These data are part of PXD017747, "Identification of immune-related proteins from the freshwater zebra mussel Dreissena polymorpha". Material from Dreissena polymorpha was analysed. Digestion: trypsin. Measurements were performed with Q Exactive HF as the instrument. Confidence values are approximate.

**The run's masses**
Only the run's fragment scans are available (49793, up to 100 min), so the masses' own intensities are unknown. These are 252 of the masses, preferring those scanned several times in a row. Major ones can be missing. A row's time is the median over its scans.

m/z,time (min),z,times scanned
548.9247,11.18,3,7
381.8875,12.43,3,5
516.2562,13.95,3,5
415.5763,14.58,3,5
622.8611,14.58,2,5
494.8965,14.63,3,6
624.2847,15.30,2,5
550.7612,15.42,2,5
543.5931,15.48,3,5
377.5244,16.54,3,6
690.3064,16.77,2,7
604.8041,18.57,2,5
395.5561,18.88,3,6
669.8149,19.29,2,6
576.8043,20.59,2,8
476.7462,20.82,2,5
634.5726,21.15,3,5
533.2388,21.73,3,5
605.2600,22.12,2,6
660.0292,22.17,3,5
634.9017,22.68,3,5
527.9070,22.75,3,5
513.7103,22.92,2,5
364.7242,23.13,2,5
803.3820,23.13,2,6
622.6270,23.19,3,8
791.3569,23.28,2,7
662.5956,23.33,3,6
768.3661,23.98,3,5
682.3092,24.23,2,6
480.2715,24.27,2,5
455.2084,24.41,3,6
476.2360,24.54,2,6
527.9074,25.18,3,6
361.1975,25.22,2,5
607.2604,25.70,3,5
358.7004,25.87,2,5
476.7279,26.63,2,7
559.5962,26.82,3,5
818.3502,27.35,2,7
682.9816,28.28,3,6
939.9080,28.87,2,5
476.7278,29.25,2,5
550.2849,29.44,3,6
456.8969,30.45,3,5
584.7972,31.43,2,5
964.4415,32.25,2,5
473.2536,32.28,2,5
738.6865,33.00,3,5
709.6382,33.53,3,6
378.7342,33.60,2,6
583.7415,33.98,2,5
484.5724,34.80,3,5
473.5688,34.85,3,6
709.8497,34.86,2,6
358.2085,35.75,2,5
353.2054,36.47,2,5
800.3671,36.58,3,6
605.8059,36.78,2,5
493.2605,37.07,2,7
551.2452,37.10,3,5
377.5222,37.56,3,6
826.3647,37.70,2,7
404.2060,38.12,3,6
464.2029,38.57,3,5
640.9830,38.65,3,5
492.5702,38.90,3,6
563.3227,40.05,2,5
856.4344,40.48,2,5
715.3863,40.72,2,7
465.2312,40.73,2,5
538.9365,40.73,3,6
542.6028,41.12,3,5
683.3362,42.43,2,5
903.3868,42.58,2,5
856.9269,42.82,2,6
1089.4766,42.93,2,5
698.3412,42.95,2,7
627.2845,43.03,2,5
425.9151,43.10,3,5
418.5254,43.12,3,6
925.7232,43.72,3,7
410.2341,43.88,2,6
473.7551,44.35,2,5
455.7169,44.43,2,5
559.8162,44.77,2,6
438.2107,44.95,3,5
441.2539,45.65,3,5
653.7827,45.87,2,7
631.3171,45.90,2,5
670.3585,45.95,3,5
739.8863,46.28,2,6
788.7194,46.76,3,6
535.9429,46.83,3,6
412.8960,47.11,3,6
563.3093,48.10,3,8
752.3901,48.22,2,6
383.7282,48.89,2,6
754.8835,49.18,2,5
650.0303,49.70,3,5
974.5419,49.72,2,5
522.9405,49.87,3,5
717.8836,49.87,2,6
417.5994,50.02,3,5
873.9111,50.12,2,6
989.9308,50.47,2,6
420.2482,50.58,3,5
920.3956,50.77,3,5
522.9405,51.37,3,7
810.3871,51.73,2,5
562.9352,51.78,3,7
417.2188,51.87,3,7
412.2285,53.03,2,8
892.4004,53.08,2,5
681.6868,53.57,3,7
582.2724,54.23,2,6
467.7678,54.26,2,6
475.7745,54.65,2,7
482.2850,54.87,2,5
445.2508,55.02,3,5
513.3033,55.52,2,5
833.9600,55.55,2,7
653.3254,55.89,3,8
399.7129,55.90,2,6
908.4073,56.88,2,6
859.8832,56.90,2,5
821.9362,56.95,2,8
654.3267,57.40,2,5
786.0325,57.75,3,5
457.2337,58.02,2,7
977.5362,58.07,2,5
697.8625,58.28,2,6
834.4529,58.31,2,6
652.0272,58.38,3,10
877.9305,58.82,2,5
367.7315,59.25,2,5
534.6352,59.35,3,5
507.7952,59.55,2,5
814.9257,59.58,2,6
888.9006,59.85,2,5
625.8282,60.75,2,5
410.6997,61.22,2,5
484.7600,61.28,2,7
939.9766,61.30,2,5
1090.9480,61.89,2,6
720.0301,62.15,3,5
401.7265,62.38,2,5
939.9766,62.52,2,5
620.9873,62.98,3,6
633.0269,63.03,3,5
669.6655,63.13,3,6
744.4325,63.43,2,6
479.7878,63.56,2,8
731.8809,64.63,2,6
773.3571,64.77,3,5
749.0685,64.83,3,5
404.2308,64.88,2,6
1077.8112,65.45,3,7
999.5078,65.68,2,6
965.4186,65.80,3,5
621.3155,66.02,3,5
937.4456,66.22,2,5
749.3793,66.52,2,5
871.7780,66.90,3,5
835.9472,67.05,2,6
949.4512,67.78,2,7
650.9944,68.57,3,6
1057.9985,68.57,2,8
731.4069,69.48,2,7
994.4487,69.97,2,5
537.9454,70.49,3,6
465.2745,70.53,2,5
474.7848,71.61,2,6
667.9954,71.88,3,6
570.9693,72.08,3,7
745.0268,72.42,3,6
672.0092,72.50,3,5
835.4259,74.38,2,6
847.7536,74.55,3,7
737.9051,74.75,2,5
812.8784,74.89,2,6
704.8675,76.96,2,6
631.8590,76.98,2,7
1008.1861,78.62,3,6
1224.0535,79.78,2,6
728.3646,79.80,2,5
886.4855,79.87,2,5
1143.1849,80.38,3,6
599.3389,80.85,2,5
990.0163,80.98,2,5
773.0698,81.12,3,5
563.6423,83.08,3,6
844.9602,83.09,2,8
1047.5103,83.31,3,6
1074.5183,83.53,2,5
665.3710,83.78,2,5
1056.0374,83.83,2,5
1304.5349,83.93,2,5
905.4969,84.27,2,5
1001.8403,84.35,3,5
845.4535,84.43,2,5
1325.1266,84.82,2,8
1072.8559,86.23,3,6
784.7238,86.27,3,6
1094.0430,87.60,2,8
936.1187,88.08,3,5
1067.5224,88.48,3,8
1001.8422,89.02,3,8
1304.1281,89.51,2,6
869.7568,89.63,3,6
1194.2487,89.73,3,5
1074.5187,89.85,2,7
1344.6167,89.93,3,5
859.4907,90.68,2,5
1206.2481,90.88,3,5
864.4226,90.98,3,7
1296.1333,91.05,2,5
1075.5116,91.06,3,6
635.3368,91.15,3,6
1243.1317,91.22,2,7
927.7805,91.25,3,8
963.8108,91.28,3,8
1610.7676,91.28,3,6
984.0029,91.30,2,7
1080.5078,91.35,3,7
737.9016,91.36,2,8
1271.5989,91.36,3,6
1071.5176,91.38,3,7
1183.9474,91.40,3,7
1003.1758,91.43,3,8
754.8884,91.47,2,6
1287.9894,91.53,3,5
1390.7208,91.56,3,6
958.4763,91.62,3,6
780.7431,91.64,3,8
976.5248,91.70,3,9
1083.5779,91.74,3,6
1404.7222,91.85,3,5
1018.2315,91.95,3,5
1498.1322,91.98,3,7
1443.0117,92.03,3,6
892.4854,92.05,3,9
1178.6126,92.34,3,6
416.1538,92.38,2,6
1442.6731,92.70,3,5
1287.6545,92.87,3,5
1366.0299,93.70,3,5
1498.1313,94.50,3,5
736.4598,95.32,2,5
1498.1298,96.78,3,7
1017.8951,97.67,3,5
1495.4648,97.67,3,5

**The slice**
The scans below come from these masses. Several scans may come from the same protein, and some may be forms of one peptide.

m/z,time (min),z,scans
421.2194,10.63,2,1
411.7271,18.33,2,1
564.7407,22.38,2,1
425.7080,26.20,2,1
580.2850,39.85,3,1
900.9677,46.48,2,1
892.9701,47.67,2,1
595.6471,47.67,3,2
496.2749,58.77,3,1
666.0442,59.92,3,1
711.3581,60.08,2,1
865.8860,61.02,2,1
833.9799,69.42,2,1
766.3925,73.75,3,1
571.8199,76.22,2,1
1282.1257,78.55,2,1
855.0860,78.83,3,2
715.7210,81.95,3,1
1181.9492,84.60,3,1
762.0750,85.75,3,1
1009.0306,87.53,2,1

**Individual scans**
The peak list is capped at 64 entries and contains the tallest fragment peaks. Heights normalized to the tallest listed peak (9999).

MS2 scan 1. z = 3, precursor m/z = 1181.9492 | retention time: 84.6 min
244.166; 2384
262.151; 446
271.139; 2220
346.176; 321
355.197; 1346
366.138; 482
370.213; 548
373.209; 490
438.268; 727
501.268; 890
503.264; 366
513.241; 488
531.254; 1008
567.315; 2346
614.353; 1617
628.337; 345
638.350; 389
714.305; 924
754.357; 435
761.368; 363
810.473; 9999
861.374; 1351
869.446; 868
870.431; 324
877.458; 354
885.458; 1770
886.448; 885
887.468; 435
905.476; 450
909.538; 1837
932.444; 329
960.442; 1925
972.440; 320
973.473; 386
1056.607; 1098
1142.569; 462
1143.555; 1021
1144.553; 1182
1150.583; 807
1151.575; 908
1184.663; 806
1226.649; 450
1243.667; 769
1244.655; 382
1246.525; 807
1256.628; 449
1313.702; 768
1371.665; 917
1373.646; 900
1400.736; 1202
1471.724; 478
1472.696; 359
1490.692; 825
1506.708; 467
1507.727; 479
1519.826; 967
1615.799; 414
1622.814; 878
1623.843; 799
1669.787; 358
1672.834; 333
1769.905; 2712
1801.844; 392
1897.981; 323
Explained peaks:
244.166: y2
373.209: y3
501.268: y4
614.353: y5
810.473: y7
909.538: y8
1056.607: y9
1184.663: y10
1313.702: y11
1400.736: y12
1672.834: y15
1769.905: y16
885.458: y16^2+
1897.981: y18
1150.583: y22^2+
271.139: b3
370.213: b4
905.476: b9
1243.667: b13
355.197: y3-H2O
1471.724: y29-NH3^2+
567.315: b6-NH3
638.350: b7-NH3
887.468: b9-H2O
1226.649: b13-NH3
438.268: int PVLQ
531.254: int PGTFGA
Candidate sequences: {"NGVVLTAYSPLGAPGTFGAPGSQSEQFVPVLQEPK via the M+1 peak": 0.99}

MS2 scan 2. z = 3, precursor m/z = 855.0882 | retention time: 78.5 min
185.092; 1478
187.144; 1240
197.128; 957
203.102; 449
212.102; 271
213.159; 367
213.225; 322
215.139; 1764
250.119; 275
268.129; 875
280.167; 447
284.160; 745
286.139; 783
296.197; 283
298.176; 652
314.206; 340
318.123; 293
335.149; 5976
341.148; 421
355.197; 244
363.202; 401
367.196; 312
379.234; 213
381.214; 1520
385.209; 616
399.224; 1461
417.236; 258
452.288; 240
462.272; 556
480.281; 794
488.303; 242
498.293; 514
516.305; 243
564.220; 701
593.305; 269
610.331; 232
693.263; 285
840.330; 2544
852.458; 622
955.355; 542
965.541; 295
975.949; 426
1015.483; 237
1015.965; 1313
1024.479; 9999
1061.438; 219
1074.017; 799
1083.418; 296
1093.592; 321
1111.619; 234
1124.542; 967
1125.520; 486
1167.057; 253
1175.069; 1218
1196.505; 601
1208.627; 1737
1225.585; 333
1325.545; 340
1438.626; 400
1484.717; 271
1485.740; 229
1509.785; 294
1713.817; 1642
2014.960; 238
Explained peaks:
335.149: y2
564.220: y4
693.263: y5
840.330: y6
955.355: y7
1083.418: y8
1196.505: y9
1325.545: y10
1438.626: y11
975.949: y15^2+
1024.479: y16^2+
1074.017: y17^2+
1124.542: y18^2+
1175.069: y19^2+
1225.585: y20^2+
215.139: b2
417.236: b4
516.305: b5
318.123: y2-NH3
1015.483: y16-H2O^2+
1015.965: y16-NH3^2+
197.128: b2-H2O
298.176: b3-H2O
399.224: b4-H2O
498.293: b5-H2O
187.144: a2
185.092: int TT-H2O
203.102: int TT
212.102: int PN
341.148: int PNE
610.331: int PNELR
Candidate sequences: {"LTTTVPNELRIELQDFENDC[+57.0215]R": 0.99}

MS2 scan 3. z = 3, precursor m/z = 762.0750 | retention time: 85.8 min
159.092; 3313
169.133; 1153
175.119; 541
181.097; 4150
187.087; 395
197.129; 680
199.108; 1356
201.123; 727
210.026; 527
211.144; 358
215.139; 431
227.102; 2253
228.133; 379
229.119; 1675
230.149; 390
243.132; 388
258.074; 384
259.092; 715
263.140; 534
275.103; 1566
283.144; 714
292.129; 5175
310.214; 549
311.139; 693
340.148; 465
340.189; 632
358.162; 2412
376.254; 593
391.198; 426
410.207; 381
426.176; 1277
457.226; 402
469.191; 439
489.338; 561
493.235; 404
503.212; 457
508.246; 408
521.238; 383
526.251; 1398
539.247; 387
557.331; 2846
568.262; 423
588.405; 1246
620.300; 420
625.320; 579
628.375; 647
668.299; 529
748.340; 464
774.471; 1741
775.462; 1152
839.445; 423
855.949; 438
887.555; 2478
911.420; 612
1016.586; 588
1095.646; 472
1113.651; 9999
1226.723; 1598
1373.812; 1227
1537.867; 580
Explained peaks:
376.254: y3
489.338: y4
588.405: y5
774.471: y7
887.555: y8
1016.586: y9
1113.651: y10
557.331: y10^2+
1226.723: y11
1373.812: y12
292.129: b2
391.198: b3
748.340: b6
911.420: b7
1095.646: y10-H2O
275.103: b2-NH3
503.212: b4-NH3
197.129: int LT-H2O
199.108: int PE-CO
201.123: int VE-CO
211.144: int LP
215.139: int LT
227.102: int PE
228.133: int QV
229.119: int VE
230.149: int TK
243.132: int EI
259.092: int EE
263.140: int VY
283.144: int YF-CO
311.139: int YF
340.148: int VEE-H2O
340.189: int LPE
358.162: int VEE
410.207: int VYF
457.226: int VEEV
526.251: int PEIAD
539.247: int EVYF
625.320: int PEIADV
Candidate sequences: {"YQVEEVYFLPEIADVLTKK": 0.99}

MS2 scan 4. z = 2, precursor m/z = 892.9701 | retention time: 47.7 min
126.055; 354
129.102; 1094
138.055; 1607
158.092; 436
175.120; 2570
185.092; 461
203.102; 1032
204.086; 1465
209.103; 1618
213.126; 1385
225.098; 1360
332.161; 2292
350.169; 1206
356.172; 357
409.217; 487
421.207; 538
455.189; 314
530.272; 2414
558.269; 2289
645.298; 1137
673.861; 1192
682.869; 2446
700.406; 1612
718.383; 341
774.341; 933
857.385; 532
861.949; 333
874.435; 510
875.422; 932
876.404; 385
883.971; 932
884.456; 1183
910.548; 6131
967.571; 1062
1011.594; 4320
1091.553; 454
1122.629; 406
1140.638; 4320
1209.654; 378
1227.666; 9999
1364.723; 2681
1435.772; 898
Explained peaks:
175.120: y1
700.406: y6
910.548: y8
1011.594: y9
1140.638: y10
1227.666: y11
1364.723: y12
682.869: y12^2+
1435.772: y13
718.383: y13^2+
203.102: b2
350.169: b3
421.207: b4
558.269: b5
645.298: b6
774.341: b7
158.092: y1-NH3
1122.629: y10-H2O
1209.654: y11-H2O
673.861: y12-H2O^2+
185.092: b2-H2O
332.161: b3-H2O
857.385: b8-H2O
530.272: a5
883.971: p-H2O^2+
884.456: p-NH3^2+
209.103: int AH
225.098: int HS
356.172: int FAH
455.189: int HSET
Candidate sequences: {"TTFAHSETPIGQQLVR": 0.99}

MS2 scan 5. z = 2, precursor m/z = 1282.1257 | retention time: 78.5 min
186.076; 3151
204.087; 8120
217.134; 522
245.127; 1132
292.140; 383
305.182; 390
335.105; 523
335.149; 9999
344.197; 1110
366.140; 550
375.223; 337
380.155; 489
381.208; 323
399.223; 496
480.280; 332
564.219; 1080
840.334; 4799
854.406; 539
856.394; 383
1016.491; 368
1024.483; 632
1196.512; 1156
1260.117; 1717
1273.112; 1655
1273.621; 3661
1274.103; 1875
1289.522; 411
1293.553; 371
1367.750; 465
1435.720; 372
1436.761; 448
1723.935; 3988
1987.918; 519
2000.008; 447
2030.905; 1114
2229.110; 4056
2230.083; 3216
Same neutral mass as scan 2, in a different charge state and at about the same time. Shared peaks include that scan's y2, y4, y6, y9 and y16^2+.
Explained peaks:
335.149: y2
564.219: y4
840.334: y6
1196.512: y9
854.406: y13^2+
1024.483: y16^2+
1367.750: b12
1723.935: b15
2000.008: b17
2229.110: b19
2030.905: y16-NH3
2230.083: y18-H2O
399.223: b4-H2O
1273.112: p-H2O^2+
1273.621: p-NH3^2+
Candidate sequences: {"LTTTVPNELRIELQDFENDC[+57.0215]R": 0.90}

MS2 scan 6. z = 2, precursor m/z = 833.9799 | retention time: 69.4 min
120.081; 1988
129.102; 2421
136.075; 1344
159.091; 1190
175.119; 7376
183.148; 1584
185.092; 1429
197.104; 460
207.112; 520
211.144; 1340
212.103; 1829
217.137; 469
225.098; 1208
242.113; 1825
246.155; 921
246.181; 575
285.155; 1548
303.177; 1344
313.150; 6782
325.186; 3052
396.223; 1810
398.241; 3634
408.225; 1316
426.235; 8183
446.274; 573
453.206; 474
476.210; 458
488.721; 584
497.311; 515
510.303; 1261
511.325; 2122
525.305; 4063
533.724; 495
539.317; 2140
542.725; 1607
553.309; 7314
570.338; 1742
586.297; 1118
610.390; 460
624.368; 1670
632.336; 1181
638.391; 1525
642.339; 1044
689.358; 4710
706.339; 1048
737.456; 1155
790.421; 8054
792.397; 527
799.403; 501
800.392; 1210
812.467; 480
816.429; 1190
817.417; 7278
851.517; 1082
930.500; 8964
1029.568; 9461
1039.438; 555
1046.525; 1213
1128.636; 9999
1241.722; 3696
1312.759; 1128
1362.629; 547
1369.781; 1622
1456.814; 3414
Explained peaks:
175.119: y1
446.274: y4
632.336: y6
689.358: y7
817.417: y8
930.500: y9
1029.568: y10
1128.636: y11
1241.722: y12
1312.759: y13
1369.781: y14
1456.814: y15
211.144: b2
426.235: b5
539.317: b6
638.391: b7
737.456: b8
799.403: y8-H2O
800.392: y8-NH3
408.225: b5-H2O
183.148: a2
398.241: a5
511.325: a6
610.390: a7
185.092: int PS
242.113: int PSG
313.150: int PSGA
525.305: int PSGAIV
Candidate sequences: {"IPSGAIVVLQGGEAVTR": 0.99}

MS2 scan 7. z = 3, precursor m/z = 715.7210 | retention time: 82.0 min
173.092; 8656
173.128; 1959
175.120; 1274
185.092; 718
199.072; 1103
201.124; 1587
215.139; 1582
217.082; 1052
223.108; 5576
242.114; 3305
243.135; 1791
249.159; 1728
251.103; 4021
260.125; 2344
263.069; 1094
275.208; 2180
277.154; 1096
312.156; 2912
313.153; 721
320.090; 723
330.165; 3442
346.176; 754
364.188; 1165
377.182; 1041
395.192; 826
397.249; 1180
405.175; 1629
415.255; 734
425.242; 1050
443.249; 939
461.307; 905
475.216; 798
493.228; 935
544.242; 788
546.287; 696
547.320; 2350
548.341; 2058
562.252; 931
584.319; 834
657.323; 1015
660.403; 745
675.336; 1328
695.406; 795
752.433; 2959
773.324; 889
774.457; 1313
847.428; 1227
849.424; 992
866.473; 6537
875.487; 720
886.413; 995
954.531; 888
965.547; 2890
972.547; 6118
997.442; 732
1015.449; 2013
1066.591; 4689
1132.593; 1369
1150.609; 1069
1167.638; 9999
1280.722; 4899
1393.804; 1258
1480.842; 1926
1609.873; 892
Explained peaks:
275.208: y2
461.307: y4
548.341: y5
695.406: y6
752.433: y7
866.473: y8
965.547: y9
1066.591: y10
1167.638: y11
584.319: y11^2+
1280.722: y12
1393.804: y13
1480.842: y14
1609.873: y15
173.092: b2
260.125: b3
1150.609: y11-NH3
242.114: b3-H2O
405.175: b4-H2O
847.428: b8-H2O
173.128: int SL-CO
199.072: int ES-H2O
201.124: int SL
215.139: int IT
217.082: int ES
223.108: int SY-CO
243.135: int IE
249.159: int YI-CO
251.103: int SY
277.154: int YI
312.156: int IES-H2O
330.165: int IES
346.176: int SYI-H2O
364.188: int SYI
415.255: int SLIT
443.249: int IESL
493.228: int SYIE
Candidate sequences: {"TASYIESLITTVNGFSSVKK": 0.99}

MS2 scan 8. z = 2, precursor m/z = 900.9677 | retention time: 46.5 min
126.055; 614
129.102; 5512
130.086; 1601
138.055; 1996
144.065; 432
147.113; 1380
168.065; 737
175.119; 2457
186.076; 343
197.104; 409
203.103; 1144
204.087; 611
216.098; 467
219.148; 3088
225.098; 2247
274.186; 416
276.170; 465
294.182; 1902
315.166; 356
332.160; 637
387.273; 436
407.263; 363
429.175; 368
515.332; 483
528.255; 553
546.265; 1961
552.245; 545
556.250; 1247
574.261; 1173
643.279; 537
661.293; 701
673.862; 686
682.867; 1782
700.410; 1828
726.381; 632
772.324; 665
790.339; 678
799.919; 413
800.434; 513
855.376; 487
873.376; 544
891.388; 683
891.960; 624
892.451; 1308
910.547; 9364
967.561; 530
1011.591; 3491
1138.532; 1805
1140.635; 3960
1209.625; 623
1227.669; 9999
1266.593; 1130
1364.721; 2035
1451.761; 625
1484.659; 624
Explained peaks: no ion series assigned
Candidate sequences: no confident match

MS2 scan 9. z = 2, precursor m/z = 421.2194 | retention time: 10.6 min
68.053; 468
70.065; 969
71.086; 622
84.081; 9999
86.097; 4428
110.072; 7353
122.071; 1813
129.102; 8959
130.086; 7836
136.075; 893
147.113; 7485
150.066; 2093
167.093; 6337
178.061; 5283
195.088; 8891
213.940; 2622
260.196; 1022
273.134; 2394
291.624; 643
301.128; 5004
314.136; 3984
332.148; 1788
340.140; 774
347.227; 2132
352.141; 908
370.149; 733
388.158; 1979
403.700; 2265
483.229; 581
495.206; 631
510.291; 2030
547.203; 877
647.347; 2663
Explained peaks:
147.113: y1
260.196: y2
347.227: y3
510.291: y4
647.347: y5
195.088: b2
332.148: b3
495.206: b4
291.624: b5^2+
129.102: y1-H2O
130.086: y1-NH3
314.136: b3-H2O
167.093: a2
273.134: int HY-CO
301.128: int HY
370.149: int HYS-H2O
388.158: int HYS
84.081: immonium K-NH3
86.097: immonium L/I
110.072: immonium H
136.075: immonium Y
Candidate sequences: {"GHHYSLK": 0.98}

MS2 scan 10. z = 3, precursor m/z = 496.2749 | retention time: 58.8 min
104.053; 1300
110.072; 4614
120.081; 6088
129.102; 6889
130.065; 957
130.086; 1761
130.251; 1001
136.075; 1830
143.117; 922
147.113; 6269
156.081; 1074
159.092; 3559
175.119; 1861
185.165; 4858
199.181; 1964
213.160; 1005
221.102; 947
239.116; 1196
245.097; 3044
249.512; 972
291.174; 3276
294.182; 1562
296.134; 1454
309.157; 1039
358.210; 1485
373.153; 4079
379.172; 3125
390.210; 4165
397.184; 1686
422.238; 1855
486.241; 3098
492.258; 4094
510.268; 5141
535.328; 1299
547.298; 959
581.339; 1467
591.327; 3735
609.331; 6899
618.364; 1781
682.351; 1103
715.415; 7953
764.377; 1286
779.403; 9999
Explained peaks:
147.113: y1
294.182: y2
535.328: y4
682.351: y5
779.403: y6
390.210: y6^2+
296.134: b3
397.184: b4
510.268: b5
609.331: b6
129.102: y1-H2O
130.086: y1-NH3
618.364: y5-CH4SO
715.415: y6-CH4SO
358.210: y6-CH4SO^2+
379.172: b4-H2O
492.258: b5-H2O
591.327: b6-H2O
581.339: a6
185.165: int LV-CO
213.160: int LV
245.097: int PM[+15.9949]
373.153: int PM[+15.9949]Q
486.241: int PM[+15.9949]QL
104.053: immonium M
110.072: immonium H
120.081: immonium F
Candidate sequences: {"GTHTLVVPM[+15.9949]QLFK": 0.99}

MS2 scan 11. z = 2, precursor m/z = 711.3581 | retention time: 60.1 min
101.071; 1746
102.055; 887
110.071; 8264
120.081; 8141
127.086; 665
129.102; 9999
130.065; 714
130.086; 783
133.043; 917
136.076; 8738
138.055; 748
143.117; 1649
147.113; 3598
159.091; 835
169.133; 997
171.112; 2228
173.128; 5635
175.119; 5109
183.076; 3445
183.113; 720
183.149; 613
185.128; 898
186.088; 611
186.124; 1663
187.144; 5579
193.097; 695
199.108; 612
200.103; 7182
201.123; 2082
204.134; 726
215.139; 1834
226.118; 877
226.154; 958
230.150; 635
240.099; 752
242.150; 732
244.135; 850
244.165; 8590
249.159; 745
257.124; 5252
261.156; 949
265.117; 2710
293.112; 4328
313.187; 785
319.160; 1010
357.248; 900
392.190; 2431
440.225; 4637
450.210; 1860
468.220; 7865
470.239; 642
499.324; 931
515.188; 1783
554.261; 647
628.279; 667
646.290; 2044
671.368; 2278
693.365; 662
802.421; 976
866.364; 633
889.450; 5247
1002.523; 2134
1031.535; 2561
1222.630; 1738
Explained peaks:
147.113: y1
244.165: y2
357.248: y3
499.324: y5
671.368: y7
802.421: y8
889.450: y9
1002.523: y10
1222.630: y12
200.103: b2
257.124: b3
129.102: y1-H2O
130.086: y1-NH3
226.154: y2-H2O
183.076: b2-NH3
240.099: b3-NH3
101.071: immonium Q
136.076: immonium Y
Candidate sequences: {"AQGYISMGDAALPK": 0.99}

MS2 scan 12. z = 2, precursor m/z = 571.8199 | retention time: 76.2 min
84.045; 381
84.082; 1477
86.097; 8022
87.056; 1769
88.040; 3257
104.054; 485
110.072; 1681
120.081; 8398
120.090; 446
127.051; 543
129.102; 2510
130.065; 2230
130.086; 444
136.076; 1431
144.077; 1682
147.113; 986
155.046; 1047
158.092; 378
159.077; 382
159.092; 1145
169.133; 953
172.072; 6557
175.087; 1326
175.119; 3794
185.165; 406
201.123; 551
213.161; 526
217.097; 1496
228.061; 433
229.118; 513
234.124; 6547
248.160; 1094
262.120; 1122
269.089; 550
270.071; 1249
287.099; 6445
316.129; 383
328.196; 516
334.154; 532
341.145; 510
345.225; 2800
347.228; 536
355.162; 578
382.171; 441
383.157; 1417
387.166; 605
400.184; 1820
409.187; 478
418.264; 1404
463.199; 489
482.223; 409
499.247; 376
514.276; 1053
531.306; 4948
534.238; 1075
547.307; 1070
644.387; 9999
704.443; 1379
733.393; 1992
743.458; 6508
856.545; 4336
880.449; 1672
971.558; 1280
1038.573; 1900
Explained peaks:
175.119: y1
345.225: y3
531.306: y4
644.387: y5
743.458: y6
856.545: y7
971.558: y8
172.072: b2
287.099: b3
400.184: b4
499.247: b5
158.092: y1-NH3
328.196: y3-NH3
514.276: y4-NH3
155.046: b2-NH3
269.089: b3-H2O
270.071: b3-NH3
382.171: b4-H2O
383.157: b4-NH3
482.223: b5-NH3
87.056: a1
144.077: a2
185.165: int LV-CO
201.123: int DL-CO
213.161: int LV
229.118: int DL
86.097: immonium L/I
88.040: immonium D
159.092: immonium W
Candidate sequences: {"NGDLVIWGIR": 0.99}

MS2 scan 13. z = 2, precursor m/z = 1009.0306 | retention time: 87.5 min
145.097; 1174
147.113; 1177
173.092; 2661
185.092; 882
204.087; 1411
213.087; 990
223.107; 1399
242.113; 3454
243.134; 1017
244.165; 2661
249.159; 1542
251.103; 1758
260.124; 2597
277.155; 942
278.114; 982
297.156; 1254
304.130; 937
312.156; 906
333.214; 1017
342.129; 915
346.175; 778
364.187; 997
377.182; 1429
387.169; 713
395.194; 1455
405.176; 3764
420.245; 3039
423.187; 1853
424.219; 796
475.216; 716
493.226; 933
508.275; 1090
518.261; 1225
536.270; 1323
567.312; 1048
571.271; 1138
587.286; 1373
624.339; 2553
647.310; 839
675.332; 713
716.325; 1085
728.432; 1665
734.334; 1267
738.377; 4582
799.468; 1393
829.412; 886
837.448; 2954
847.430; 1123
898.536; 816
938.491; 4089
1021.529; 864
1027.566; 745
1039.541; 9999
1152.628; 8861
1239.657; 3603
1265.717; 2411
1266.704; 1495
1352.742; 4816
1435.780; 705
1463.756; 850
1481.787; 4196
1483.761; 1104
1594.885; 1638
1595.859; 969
Compared with scan 7, this peptide measures about 128.09 Da lighter. The peaks in common include scan 7's b2 and b3. Moved by the same mass: that scan's y2 to 147.113 (y1 here), y4 to 333.214 (y3 here), y5 to 420.245 (y4 here), y6 to 567.312 (y5 here), y7 to 624.339 (y6 here).
Explained peaks:
147.113: y1
333.214: y3
420.245: y4
567.312: y5
624.339: y6
738.377: y7
837.448: y8
938.491: y9
1039.541: y10
1152.628: y11
1265.717: y12
1352.742: y13
1481.787: y14
1594.885: y15
173.092: b2
260.124: b3
423.187: b4
536.270: b5
1021.529: y10-H2O
242.113: b3-H2O
405.176: b4-H2O
518.261: b5-H2O
647.310: b6-H2O
734.334: b7-H2O
145.097: a2
395.194: a4
508.275: a5
223.107: int SY-CO
243.134: int IE
249.159: int YI-CO
251.103: int SY
277.155: int YI
346.175: int SYI-H2O
364.187: int SYI
493.226: int SYIE
Candidate sequences: {"TASYIESLITTVNGFSSVK": 0.99}

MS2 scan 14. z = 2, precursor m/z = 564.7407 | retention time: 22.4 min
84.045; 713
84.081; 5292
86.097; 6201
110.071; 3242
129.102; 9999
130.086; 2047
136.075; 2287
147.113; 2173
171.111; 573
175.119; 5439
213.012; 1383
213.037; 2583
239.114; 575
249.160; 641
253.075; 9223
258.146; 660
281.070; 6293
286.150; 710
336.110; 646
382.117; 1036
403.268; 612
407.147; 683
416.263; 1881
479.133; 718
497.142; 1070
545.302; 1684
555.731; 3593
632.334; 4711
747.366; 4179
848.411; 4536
Explained peaks:
175.119: y1
416.263: y3
545.302: y4
632.334: y5
747.366: y6
848.411: y7
281.070: b2
382.117: b3
497.142: b4
286.150: y2-NH3
479.133: b4-H2O
253.075: a2
555.731: p-H2O^2+
239.114: int HT
84.045: immonium E-H2O
86.097: immonium L/I
110.071: immonium H
Candidate sequences: {"C[+39.9949]HTDSEIQR": 0.75}

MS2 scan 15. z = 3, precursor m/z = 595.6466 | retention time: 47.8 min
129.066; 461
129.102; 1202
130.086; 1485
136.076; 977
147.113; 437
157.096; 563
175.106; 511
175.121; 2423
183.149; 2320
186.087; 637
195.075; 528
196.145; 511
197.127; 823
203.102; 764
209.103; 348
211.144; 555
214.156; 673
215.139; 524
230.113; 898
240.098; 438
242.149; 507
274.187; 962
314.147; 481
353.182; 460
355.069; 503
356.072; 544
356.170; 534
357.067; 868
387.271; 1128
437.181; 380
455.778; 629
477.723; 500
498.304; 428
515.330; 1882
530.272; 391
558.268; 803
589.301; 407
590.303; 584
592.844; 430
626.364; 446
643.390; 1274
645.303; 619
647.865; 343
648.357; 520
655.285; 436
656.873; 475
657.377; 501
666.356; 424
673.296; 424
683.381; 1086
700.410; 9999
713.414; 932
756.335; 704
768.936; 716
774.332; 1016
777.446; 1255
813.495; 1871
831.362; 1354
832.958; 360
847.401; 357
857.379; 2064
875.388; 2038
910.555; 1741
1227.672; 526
Same neutral mass as scan 4, at another charge and at about the same time. Shared peaks include that scan's b2, b5, b6, b7, y1, y6, y8 and y11.
Explained peaks:
175.121: y1
274.187: y2
387.271: y3
515.330: y4
643.390: y5
700.410: y6
813.495: y7
910.555: y8
455.778: y8^2+
1227.672: y11
203.102: b2
558.268: b5
645.303: b6
774.332: b7
875.388: b8
498.304: y4-NH3
626.364: y5-NH3
683.381: y6-NH3
314.147: b6-H2O^2+
756.335: b7-H2O
857.379: b8-H2O
477.723: b9-H2O^2+
175.106: a2
530.272: a5
847.401: a8
183.149: int PI-CO
186.087: int GQ
209.103: int AH
211.144: int PI
214.156: int QL-CO
242.149: int QL
356.170: int FAH
Candidate sequences: {"TTFAHSETPIGQQLVR": 0.99}

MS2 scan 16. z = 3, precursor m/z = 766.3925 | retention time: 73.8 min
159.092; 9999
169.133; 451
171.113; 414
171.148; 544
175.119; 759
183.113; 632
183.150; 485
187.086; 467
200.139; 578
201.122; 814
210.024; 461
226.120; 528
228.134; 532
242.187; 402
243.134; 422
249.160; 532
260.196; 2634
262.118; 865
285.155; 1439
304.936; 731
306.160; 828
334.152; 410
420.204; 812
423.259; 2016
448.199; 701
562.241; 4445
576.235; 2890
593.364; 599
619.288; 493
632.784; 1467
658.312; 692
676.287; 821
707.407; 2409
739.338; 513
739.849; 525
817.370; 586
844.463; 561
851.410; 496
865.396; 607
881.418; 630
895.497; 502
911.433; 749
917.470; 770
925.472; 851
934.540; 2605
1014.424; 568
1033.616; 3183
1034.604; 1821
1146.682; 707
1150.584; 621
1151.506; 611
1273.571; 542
Explained peaks:
260.196: y2
423.259: y3
593.364: y5
707.407: y6
934.540: y8
1033.616: y9
1146.682: y10
925.472: y15^2+
262.118: b3
448.199: b4
1014.424: b8
576.235: b9^2+
632.784: b10^2+
739.338: b12^2+
881.418: b15^2+
242.187: y2-H2O
420.204: a4
171.113: int GL
200.139: int NI-CO
228.134: int NI
285.155: int ING
306.160: int FW-CO
334.152: int FW
159.092: immonium W
Candidate sequences: {"GGFWYDKC[+57.0215]HLVNINGLYLK": 0.99}

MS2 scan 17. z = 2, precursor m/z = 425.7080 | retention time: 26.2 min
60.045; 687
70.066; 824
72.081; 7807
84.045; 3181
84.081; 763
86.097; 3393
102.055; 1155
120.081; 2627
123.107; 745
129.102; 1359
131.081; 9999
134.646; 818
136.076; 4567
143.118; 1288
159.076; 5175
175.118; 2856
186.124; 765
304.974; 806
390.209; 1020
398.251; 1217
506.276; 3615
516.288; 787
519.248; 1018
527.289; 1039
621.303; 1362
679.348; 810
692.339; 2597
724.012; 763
Explained peaks: no ion series assigned
Candidate sequences: not identified

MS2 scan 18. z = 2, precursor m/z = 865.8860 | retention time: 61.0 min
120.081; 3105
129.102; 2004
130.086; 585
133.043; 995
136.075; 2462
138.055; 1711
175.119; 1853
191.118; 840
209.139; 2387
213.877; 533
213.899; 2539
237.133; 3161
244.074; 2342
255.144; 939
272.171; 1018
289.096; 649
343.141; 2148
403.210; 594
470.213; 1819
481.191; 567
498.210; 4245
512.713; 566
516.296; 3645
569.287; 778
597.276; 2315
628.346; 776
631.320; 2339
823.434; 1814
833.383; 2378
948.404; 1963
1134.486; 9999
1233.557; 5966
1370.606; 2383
Explained peaks:
175.119: y1
272.171: y2
403.210: y3
516.296: y4
631.320: y5
833.383: y7
948.404: y8
1134.486: y9
1233.557: y10
1370.606: y11
498.210: b4
597.276: b5
255.144: y2-NH3
244.074: b2-H2O
343.141: b3-H2O
133.043: a1
470.213: a4
569.287: a5
209.139: int VH-CO
237.133: int VH
Candidate sequences: {"C[+57.0215]TVHVWDSDDIMPR": 0.99}

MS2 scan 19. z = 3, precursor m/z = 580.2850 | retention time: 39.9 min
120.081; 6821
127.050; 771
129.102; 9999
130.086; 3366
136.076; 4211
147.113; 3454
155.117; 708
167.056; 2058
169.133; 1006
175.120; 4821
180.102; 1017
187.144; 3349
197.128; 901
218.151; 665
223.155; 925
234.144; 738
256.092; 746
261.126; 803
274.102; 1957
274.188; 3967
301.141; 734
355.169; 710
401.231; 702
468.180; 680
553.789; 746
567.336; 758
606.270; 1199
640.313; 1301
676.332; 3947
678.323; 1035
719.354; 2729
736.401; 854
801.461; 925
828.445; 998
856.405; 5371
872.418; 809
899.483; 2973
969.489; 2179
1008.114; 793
Explained peaks:
175.120: y1
606.270: y5
719.354: y6
856.405: y7
969.489: y8
553.789: y9^2+
676.332: y12^2+
274.102: b3
256.092: b3-H2O
Candidate sequences: {"GDTIGSTHLHLVC[+57.0215]GDR via the M+1 peak": 0.99}

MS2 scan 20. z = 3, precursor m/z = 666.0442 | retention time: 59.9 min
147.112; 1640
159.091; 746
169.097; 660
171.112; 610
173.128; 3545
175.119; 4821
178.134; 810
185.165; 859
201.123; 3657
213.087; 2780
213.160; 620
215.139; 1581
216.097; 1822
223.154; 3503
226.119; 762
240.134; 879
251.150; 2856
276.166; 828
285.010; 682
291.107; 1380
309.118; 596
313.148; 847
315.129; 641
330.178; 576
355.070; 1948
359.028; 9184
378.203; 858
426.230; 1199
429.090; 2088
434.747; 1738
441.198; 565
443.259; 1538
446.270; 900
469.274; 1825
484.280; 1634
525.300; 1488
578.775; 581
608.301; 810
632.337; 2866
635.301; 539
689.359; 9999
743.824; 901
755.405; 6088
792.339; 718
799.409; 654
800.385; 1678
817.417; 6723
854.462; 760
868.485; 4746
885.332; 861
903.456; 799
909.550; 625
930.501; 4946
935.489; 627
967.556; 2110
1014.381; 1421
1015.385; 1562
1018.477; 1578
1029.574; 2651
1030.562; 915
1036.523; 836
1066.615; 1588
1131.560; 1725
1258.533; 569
Against scan 6, this peptide measures about 329.17 Da heavier. Recurring here: scan 6's y1, y4, y6, y7, y8, y9 and y10. Moved by the same mass: scan 6's b5 to 755.405 (b8 here), b6 to 868.485 (b9 here), b7 to 967.556 (b10 here), b8 to 1066.615 (b11 here).
Explained peaks:
175.119: y1
276.166: y2
446.270: y4
632.337: y6
689.359: y7
817.417: y8
930.501: y9
1029.574: y10
330.178: b3
443.259: b4
755.405: b8
378.203: b8^2+
868.485: b9
434.747: b9^2+
967.556: b10
484.280: b10^2+
1066.615: b11
799.409: y8-H2O
800.385: y8-NH3
313.148: b3-NH3
426.230: b4-NH3
525.300: b11-NH3^2+
171.112: int AV
173.128: int VT-CO
185.165: int IV-CO
201.123: int VT
213.160: int IV
216.097: int SGA
315.129: int GGEA
Candidate sequences: {"NSKIPSGAIVVLQGGEAVTR": 0.99}

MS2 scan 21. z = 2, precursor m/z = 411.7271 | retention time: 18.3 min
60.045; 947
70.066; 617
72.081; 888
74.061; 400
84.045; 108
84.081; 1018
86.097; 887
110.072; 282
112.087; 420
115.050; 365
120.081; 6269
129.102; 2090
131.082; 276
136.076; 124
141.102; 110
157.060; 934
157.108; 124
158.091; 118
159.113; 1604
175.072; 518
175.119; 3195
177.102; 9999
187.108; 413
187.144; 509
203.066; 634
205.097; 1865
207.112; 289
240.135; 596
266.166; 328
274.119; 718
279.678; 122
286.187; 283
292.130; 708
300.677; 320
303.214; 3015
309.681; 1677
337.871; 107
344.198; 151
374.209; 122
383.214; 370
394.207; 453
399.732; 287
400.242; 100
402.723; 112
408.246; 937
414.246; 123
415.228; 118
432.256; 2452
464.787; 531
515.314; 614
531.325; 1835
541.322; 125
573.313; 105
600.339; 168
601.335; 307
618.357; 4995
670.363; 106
Explained peaks:
175.119: y1
303.214: y2
432.256: y3
531.325: y4
266.166: y4^2+
618.357: y5
309.681: y5^2+
383.214: y6^2+
205.097: b2
292.130: b3
157.108: y1-H2O
158.091: y1-NH3
286.187: y2-NH3
414.246: y3-H2O
415.228: y3-NH3
601.335: y5-NH3
300.677: y5-H2O^2+
374.209: y6-H2O^2+
274.119: b3-H2O
177.102: a2
402.723: p-H2O^2+
159.113: int SV-CO
187.108: int SV
60.045: immonium S
72.081: immonium V
84.045: immonium E-H2O
84.081: immonium K-NH3
112.087: immonium R-NH3
120.081: immonium F
Candidate sequences: {"GFSVEKR": 0.99}

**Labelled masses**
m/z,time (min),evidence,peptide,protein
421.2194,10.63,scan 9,GHHYSLK,Fibrinogen C-terminal domain-containing protein (A0A9D3YBR1)
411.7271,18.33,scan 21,GFSVEKR,Fibrinogen C-terminal domain-containing protein (A0A9D3YBR1)
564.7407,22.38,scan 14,C[+39.9949]HTDSEIQR (uncertain),"Fibrinogen C-terminal domain-containing protein (A0A9D3YBR1), if the peptide is right"
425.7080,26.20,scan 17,unassigned,-
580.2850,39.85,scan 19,GDTIGSTHLHLVC[+57.0215]GDR via the M+1 peak,Uncharacterized protein (A0A9D4I6R0)
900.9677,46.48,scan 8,unassigned,-
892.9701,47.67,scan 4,TTFAHSETPIGQQLVR,Fibrinogen C-terminal domain-containing protein (A0A9D3YBR1)
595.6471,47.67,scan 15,TTFAHSETPIGQQLVR,Fibrinogen C-terminal domain-containing protein (A0A9D3YBR1)
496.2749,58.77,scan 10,GTHTLVVPM[+15.9949]QLFK,Xaa-Pro dipeptidase (A0A9D4IG83)
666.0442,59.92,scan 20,NSKIPSGAIVVLQGGEAVTR,Xaa-Pro dipeptidase (A0A9D4IG83)
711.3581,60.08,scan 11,AQGYISMGDAALPK,Uncharacterized protein (A0A9D4GQT9)
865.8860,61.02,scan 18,C[+57.0215]TVHVWDSDDIMPR,Glyoxylate reductase/hydroxypyruvate reductase (A0A9D4F1R7)
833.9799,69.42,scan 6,IPSGAIVVLQGGEAVTR,Xaa-Pro dipeptidase (A0A9D4IG83)
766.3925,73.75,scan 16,GGFWYDKC[+57.0215]HLVNINGLYLK,Fibrinogen C-terminal domain-containing protein (A0A9D3YBR1)
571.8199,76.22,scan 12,NGDLVIWGIR,Uncharacterized protein (A0A9D4I6R0)
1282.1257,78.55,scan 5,LTTTVPNELRIELQDFENDC[+57.0215]R,Fibrinogen C-terminal domain-containing protein (A0A9D3YBR1)
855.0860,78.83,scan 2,LTTTVPNELRIELQDFENDC[+57.0215]R,Fibrinogen C-terminal domain-containing protein (A0A9D3YBR1)
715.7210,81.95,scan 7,TASYIESLITTVNGFSSVKK,Fibrinogen C-terminal domain-containing protein (A0A9D3YBR1)
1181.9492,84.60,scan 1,NGVVLTAYSPLGAPGTFGAPGSQSEQFVPVLQEPK via the M+1 peak,NADP-dependent oxidoreductase domain-containing protein (A0A9D4S3C2)
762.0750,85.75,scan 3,YQVEEVYFLPEIADVLTKK,Xaa-Pro dipeptidase (A0A9D4IG83)
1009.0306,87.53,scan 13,TASYIESLITTVNGFSSVK,Fibrinogen C-terminal domain-containing protein (A0A9D3YBR1)

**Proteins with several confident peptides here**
- Scans 2, 4, 5, 7, 9, 13, 15, 16 and 21: 7 peptides of Fibrinogen C-terminal domain-containing protein (DPMN_084409, A0A9D3YBR1). These scans cover residues 48-63, 67-73, 103-122, 228-248, 304-322 and 339-345 of its 354 residues. Scan 14 may belong here too.
- Scans 3, 6, 10 and 20: 4 peptides of Xaa-Pro dipeptidase (DPMN_175637, A0A9D4IG83). These scans cover residues 13-25, 38-57 and 122-140 of its 500 residues.
- Scans 12 and 19: 2 peptides of Uncharacterized protein (DPMN_186676, A0A9D4I6R0). These scans cover residues 600-615 and 779-788 of its 932 residues.